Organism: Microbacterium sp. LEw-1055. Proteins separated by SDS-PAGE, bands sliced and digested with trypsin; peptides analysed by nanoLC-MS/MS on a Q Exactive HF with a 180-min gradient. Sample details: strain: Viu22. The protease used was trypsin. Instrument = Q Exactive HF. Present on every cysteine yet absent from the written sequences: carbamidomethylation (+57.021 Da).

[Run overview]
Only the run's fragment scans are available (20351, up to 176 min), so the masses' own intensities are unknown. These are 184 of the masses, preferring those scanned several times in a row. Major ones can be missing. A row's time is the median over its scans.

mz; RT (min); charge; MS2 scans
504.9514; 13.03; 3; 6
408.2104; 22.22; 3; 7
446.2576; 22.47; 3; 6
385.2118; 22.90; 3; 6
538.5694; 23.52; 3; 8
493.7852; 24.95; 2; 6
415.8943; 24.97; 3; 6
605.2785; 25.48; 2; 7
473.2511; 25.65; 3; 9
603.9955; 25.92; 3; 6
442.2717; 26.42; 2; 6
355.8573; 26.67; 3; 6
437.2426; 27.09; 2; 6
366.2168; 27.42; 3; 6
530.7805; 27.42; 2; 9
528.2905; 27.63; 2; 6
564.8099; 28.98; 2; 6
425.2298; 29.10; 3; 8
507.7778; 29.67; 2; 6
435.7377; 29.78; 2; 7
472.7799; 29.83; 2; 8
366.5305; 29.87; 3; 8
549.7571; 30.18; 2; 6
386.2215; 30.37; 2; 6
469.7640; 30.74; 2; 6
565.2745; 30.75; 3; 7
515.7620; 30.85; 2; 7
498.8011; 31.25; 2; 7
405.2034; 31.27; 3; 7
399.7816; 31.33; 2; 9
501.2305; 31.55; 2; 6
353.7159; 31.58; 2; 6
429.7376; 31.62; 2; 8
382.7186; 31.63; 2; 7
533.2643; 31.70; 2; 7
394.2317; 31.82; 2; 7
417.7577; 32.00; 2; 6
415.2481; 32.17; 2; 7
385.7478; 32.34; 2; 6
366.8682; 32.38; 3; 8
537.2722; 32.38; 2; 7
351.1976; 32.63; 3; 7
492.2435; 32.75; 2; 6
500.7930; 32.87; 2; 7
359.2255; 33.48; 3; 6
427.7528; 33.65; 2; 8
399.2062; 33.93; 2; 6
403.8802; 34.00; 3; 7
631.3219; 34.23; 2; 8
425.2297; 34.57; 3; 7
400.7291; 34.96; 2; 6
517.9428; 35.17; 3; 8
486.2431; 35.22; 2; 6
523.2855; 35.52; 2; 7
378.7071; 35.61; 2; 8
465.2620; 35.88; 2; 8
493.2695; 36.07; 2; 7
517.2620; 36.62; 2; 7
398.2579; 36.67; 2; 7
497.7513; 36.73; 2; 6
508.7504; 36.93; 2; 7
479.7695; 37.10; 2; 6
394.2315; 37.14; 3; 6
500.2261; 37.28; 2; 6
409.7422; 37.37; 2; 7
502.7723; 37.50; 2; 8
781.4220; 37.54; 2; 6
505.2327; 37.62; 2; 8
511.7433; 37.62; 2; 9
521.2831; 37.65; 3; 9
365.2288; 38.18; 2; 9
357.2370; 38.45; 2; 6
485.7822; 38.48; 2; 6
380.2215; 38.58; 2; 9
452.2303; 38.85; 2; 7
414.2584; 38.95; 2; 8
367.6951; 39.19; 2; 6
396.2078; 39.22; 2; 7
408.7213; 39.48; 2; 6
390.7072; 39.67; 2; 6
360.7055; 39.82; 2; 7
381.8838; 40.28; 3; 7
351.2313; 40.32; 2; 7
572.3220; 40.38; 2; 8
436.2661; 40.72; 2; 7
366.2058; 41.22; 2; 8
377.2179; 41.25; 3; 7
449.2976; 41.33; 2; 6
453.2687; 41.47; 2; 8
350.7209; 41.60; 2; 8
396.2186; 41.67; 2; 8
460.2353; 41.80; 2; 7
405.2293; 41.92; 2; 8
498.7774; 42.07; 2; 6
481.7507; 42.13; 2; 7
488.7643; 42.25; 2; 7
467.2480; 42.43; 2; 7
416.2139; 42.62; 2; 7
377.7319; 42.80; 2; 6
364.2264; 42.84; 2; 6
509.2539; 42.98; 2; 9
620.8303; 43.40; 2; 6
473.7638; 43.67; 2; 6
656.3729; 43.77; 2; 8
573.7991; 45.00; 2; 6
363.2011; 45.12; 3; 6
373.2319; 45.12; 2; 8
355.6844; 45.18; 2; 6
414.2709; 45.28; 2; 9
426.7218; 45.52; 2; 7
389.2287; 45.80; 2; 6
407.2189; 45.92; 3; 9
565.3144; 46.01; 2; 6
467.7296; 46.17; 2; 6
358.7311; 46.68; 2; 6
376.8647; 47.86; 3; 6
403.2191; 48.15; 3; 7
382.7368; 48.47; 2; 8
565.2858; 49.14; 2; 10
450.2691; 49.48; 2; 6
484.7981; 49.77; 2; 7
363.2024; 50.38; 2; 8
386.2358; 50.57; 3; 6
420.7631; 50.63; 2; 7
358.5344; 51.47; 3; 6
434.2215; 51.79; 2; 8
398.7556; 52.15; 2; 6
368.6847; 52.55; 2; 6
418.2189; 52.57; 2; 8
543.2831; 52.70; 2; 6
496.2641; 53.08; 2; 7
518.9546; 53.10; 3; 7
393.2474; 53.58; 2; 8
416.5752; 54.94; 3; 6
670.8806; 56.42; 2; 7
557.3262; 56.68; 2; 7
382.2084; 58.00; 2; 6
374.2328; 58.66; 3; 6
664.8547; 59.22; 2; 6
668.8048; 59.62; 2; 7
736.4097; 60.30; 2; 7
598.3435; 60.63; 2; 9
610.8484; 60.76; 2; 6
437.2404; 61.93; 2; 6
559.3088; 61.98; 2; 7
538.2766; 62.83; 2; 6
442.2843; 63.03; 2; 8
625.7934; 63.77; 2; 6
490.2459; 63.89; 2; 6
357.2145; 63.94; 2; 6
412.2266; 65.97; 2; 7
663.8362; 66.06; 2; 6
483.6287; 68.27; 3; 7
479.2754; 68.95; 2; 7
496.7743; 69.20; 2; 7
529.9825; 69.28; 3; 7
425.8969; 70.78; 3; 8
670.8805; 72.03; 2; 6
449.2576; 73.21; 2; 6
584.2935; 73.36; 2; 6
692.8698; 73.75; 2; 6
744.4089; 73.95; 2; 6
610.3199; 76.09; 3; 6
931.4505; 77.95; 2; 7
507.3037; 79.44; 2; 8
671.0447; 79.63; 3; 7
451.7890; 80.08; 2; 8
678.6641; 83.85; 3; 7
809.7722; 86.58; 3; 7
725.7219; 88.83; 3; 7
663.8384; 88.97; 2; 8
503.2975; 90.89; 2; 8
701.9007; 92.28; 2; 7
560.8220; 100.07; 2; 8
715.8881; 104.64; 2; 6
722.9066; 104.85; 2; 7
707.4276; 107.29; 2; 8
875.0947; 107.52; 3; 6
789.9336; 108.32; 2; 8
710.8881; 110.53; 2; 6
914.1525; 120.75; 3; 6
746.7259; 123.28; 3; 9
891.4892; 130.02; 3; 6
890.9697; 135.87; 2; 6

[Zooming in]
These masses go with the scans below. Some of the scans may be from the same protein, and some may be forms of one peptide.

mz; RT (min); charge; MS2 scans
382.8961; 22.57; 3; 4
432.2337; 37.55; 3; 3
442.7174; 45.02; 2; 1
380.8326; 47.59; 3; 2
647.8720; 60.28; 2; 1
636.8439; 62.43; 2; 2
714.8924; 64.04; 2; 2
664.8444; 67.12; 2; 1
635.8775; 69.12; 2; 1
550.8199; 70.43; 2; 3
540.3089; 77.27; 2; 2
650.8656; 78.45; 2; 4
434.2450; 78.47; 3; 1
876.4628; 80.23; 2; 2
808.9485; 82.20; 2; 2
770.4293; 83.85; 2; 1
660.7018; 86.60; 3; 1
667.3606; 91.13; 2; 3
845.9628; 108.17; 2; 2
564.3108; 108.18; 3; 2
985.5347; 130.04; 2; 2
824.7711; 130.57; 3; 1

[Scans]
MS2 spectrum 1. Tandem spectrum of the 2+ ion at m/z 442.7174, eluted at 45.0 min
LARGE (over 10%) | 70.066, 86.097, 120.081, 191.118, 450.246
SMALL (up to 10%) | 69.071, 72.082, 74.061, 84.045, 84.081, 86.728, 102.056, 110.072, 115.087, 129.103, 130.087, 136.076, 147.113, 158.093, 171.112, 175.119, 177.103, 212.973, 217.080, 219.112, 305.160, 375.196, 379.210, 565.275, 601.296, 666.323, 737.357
Candidate: FATDAGFR (99%)
Peak assignments:
175.12  y1
379.21  y3
450.25  y4
565.28  y5
666.32  y6
737.36  y7
219.11  b2
158.09  y1-NH3
305.16  y2-NH3
191.12  a2
217.08  int. TD
74.06  immonium T
120.08  immonium F

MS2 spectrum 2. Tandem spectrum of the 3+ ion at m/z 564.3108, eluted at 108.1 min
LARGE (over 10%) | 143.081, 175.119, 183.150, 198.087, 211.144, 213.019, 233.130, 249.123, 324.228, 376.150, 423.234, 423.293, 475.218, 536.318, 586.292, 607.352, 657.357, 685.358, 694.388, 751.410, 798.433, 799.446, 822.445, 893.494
Candidate: VPYDPLIAAGSAITFR (99%)
Peak assignments:
175.12  y1
423.23  y3
536.32  y4
607.35  y5
694.39  y6
751.41  y7
822.45  y8
475.22  b4
685.36  b6
798.43  b7
657.36  y13-H2O++
143.08  int. AA
183.15  int. PL-CO
211.14  int. PL
249.12  int. TF
324.23  int. PLI
376.15  int. PYD

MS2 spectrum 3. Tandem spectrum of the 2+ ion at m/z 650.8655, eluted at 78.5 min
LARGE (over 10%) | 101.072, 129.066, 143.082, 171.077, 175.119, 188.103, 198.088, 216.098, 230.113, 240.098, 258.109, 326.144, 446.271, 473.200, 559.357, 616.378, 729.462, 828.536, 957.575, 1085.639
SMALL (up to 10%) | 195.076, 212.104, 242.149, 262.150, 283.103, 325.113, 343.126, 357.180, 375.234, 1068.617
Candidate: NTQEVIGLALSR (99%)
Peak assignments:
175.12  y1
262.15  y2
375.23  y3
446.27  y4
559.36  y5
616.38  y6
729.46  y7
828.54  y8
957.58  y9
1085.64  y10
216.10  b2
473.20  b4
198.09  b2-H2O
326.14  b3-H2O
188.10  a2
212.10  int. TQ-H2O
230.11  int. TQ
240.10  int. QE-H2O
242.15  int. GLA
258.11  int. QE
357.18  int. QEV
101.07  immonium Q

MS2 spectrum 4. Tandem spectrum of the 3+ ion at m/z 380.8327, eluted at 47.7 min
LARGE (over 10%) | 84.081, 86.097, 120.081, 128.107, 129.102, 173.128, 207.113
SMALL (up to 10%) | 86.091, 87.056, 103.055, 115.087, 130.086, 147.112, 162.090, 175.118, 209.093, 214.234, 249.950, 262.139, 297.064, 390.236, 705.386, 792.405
Candidate: no peptide assigned

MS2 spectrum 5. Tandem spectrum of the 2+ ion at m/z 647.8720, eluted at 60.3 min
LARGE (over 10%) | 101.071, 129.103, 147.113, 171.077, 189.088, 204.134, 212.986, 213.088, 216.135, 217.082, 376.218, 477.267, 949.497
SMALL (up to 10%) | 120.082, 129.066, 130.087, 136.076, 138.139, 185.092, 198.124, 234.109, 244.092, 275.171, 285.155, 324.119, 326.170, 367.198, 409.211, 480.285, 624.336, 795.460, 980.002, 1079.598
Candidate: SKNGLLTTLGYK (90%)
Peak assignments:
147.11  y1
367.20  y3
480.29  y4
795.46  y7
216.14  b2
129.10  y1-H2O
130.09  y1-NH3
198.12  b2-H2O
136.08  immonium Y
Likely also present: TDQPDLFTTAGK, 2+, precursor 647.32. Ions: y2 204.13, b2 217.08, y3 275.17, y4 376.22, y5 477.27, y6 624.34, y9 949.50

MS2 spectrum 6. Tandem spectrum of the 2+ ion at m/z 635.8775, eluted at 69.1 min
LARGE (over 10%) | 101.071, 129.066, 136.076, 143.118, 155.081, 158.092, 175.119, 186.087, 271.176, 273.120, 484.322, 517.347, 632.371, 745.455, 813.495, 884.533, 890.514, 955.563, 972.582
Candidate: GAGLNLIDTIKR (99%)
Peak assignments:
175.12  y1
517.35  y4
632.37  y5
745.46  y6
972.58  y8
129.07  b2
186.09  b3
955.56  y8-NH3
101.07  a2
158.09  a3

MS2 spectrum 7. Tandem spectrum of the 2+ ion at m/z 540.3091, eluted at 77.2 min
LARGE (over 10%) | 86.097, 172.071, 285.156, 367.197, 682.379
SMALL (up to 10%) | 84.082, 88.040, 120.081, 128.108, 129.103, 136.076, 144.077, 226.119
Candidate: NGLLTTLGYK (90%)
Peak assignments:
367.20  y3
682.38  y6
172.07  b2
285.16  b3
129.10  y1-H2O
144.08  a2
84.08  immonium K-NH3
86.10  immonium L/I
136.08  immonium Y

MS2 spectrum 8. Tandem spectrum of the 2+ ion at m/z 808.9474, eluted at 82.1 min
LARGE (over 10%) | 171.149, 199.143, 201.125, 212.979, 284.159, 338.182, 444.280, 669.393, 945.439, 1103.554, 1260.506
Candidate: LSLTVYEAAPQPLSK (90%)
Peak assignments:
444.28  y4
669.39  y6
1103.55  y10
201.13  b2

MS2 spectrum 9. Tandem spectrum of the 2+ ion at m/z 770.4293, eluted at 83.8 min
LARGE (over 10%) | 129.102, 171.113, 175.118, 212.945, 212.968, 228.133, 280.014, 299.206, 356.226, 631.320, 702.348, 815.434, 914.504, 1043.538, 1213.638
Candidate: LGGVGIEVIAAENAAR (99%)
Peak assignments:
175.12  y1
631.32  y6
702.35  y7
815.43  y8
914.50  y9
1043.54  y10
1213.64  y12
171.11  b2
228.13  b3

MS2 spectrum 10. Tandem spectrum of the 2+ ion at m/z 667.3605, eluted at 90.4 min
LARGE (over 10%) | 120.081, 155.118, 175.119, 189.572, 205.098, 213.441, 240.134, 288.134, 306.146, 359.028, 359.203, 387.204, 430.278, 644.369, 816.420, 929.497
Candidate: FGTVIGDVDALAR (99%)
Peak assignments:
175.12  y1
430.28  y4
644.37  y6
816.42  y8
929.50  y9
205.10  b2
306.15  b3
288.13  b3-H2O
387.20  b4-H2O
120.08  immonium F

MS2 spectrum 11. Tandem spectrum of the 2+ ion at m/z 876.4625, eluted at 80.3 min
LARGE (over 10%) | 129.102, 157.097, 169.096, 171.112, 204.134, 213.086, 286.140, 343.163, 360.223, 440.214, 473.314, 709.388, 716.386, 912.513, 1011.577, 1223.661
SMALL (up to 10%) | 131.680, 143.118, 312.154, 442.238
Candidate: VGLGDSPDVPVNEIGVGK (99%)
Peak assignments:
204.13  y2
360.22  y4
473.31  y5
716.39  y7
912.51  y9
1011.58  y10
1223.66  y12
157.10  b2
129.10  a2
143.12  int. GL-CO
171.11  int. GL
213.09  int. PD
286.14  int. LGD
312.15  int. PDV
343.16  int. VNE
440.21  int. PVNE

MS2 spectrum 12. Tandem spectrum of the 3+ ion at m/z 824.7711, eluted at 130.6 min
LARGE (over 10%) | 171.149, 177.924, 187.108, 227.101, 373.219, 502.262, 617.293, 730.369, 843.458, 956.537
Candidate: VVLSQWLYSDPEVLILDEPTR (90%)
Peak assignments:
373.22  y3
502.26  y4
617.29  y5
730.37  y6
843.46  y7
956.54  y8
171.15  a2
227.10  int. PE

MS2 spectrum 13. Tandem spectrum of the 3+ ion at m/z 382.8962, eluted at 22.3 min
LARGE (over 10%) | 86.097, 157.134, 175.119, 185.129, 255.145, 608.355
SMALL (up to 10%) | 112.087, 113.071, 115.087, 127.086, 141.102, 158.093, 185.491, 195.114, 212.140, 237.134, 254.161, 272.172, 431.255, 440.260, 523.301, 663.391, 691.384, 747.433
Candidate: AITPRPAPAPR (99%)
Peak assignments:
175.12  y1
272.17  y2
440.26  y4
608.36  y6
431.26  y8++
185.13  b2
158.09  y1-NH3
254.16  y2-H2O
255.15  y2-NH3
747.43  y7-NH3
157.13  a2
86.10  immonium L/I
112.09  immonium R-NH3

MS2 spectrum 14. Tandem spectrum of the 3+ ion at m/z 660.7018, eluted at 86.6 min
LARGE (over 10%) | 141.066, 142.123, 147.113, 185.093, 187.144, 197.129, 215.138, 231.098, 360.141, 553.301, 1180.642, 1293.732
Candidate: ITTEEILGTKEIVGTTFK (90%)
Peak assignments:
147.11  y1
553.30  y5
1180.64  y11
1293.73  y12
215.14  b2
197.13  b2-H2O
187.14  a2
231.10  int. TE
360.14  int. TEE

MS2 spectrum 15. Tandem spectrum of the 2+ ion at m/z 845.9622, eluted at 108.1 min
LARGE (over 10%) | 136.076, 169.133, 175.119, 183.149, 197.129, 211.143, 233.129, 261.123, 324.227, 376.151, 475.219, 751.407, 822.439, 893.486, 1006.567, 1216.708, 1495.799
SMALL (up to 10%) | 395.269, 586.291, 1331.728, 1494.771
The same neutral mass as scan 2, in a different charge state and at about the same time. The peaks in common include that scan's b4, y1, y7 and y8.
Candidate: VPYDPLIAAGSAITFR (99%)
Peak assignments:
175.12  y1
751.41  y7
822.44  y8
893.49  y9
1006.57  y10
1216.71  y12
1331.73  y13
197.13  b2
475.22  b4
169.13  a2
183.15  int. PL-CO
211.14  int. PL
233.13  int. PY-CO
261.12  int. PY
324.23  int. PLI
376.15  int. PYD
586.29  int. PYDPL
136.08  immonium Y

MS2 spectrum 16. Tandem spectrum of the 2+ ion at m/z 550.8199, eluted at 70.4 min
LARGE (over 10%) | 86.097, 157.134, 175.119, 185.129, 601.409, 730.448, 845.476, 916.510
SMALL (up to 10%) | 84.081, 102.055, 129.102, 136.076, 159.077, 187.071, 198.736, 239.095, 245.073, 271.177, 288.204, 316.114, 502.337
Candidate: AIADEVTIIR (99%)
Peak assignments:
175.12  y1
288.20  y2
502.34  y4
601.41  y5
730.45  y6
845.48  y7
916.51  y8
185.13  b2
271.18  y2-NH3
157.13  a2
159.08  int. AD-CO
187.07  int. AD
316.11  int. ADE
86.10  immonium L/I
102.06  immonium E

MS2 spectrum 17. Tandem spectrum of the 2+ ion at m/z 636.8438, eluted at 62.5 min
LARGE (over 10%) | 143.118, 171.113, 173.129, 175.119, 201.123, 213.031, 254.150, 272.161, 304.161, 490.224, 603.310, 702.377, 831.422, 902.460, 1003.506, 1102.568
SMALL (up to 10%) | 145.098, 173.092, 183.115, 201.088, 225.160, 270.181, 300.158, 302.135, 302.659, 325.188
Candidate: VAVTAEVLGEER (99%)
Peak assignments:
175.12  y1
304.16  y2
490.22  y4
603.31  y5
702.38  y6
831.42  y7
902.46  y8
1003.51  y9
1102.57  y10
171.11  b2
270.18  b3
143.12  a2
145.10  int. TA-CO
173.09  int. TA
173.13  int. VT-CO
183.12  int. VT-H2O
201.09  int. AE
201.12  int. VT
254.15  int. AVT-H2O
272.16  int. AVT
300.16  int. AEV
302.14  int. TAE

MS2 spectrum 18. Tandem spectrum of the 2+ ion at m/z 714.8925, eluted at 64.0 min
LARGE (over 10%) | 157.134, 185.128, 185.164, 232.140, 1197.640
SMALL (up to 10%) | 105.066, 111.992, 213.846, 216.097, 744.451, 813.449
Candidate: AIADEVTIIRDGR (90%)
Peak assignments:
232.14  y2
185.13  b2
813.45  b8
1197.64  b11
157.13  a2

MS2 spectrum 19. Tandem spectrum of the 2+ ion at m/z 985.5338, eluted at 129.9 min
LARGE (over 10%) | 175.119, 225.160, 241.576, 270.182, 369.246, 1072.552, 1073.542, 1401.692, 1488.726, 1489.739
Candidate: GVLVISSELPELLGICDR (90%)
Peak assignments:
175.12  y1
1072.55  y9
1401.69  y12
1488.73  y13
270.18  b3
369.25  b4

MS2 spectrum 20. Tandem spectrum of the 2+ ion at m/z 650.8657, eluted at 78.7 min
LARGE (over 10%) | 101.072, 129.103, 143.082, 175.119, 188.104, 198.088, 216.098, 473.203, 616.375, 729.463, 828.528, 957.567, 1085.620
Same precursor as scan 3 and at about the same time. Shared peaks include scan 3's b2, b4, y1, y6, y7, y8, y9 and y10.
Candidate: NTQEVIGLALSR (99%)
Peak assignments:
175.12  y1
616.38  y6
729.46  y7
828.53  y8
957.57  y9
1085.62  y10
216.10  b2
473.20  b4
198.09  b2-H2O
188.10  a2
101.07  immonium Q

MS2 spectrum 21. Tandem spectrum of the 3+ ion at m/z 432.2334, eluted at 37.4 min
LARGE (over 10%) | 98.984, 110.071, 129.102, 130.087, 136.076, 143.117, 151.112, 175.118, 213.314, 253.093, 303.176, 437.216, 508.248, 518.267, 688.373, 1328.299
Candidate: HDIAAVGITNQR (99%)
Peak assignments:
175.12  y1
303.18  y2
518.27  y4
688.37  y6
253.09  b2
437.22  b4
508.25  b5
110.07  immonium H

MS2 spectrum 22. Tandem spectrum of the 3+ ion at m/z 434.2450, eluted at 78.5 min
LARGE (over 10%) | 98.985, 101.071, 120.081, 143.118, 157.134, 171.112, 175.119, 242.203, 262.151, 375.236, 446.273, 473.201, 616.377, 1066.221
Same neutral mass as scan 3, at another charge and at about the same time. Shared peaks include that scan's b4, y1, y2, y3, y4 and y6.
Candidate: NTQEVIGLALSR (99%)
Peak assignments:
175.12  y1
262.15  y2
375.24  y3
446.27  y4
616.38  y6
473.20  b4
143.12  int. IG-CO
171.11  int. IG
101.07  immonium Q

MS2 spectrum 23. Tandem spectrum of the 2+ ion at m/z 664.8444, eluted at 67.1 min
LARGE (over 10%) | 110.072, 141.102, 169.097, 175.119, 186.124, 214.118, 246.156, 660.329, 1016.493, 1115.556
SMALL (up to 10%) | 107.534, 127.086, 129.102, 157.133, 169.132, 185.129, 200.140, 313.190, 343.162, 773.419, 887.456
Candidate: NVVENLGEIDAR (99%)
Peak assignments:
175.12  y1
246.16  y2
660.33  y6
773.42  y7
887.46  y8
1016.49  y9
1115.56  y10
214.12  b2
313.19  b3
186.12  a2
343.16  int. VEN

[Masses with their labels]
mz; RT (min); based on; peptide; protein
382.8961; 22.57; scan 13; AITPRPAPAPR; -
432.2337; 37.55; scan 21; HDIAAVGITNQR; glpK
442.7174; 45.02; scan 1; FATDAGFR; -
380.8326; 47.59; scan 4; unassigned; -
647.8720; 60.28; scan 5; SKNGLLTTLGYK; glpK
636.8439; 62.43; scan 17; VAVTAEVLGEER; -
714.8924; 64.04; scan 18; AIADEVTIIRDGR; Xylose ABC transporter ATP-binding protein (A0A4Y3QID6)
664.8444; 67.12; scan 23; NVVENLGEIDAR; -
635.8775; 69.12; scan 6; GAGLNLIDTIKR; Xylose ABC transporter ATP-binding protein (A0A4Y3QID6)
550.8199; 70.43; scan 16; AIADEVTIIR; Xylose ABC transporter ATP-binding protein (A0A4Y3QID6)
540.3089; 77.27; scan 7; NGLLTTLGYK; glpK
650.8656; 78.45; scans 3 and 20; NTQEVIGLALSR; glpK
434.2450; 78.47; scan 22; NTQEVIGLALSR; glpK
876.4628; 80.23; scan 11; VGLGDSPDVPVNEIGVGK; Xylose ABC transporter ATP-binding protein (A0A4Y3QID6)
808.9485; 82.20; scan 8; LSLTVYEAAPQPLSK; -
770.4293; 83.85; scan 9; LGGVGIEVIAAENAAR; -
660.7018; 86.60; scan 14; ITTEEILGTKEIVGTTFK; -
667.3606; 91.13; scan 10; FGTVIGDVDALAR; -
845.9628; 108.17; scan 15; VPYDPLIAAGSAITFR; -
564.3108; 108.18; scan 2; VPYDPLIAAGSAITFR; -
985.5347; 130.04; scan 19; GVLVISSELPELLGICDR; Xylose ABC transporter ATP-binding protein (A0A4Y3QID6)
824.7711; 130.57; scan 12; VVLSQWLYSDPEVLILDEPTR; Xylose ABC transporter ATP-binding protein (A0A4Y3QID6)

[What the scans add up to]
- Scans 3, 5, 7, 20, 21 and 22: 4 peptides of Glycerol kinase (glpK, A0A147EXN0, Microbacterium testaceum). These scans cover residues 54-65, 71-82 and 282-293 of its 503 residues.
- Scans 6, 11, 12, 16, 18 and 19: 6 peptides of Xylose ABC transporter ATP-binding protein (xylG_1, A0A4Y3QID6, Microbacterium testaceum). These scans cover residues 130-147, 207-219, 351-362, 416-436 and 459-476 of its 514 residues.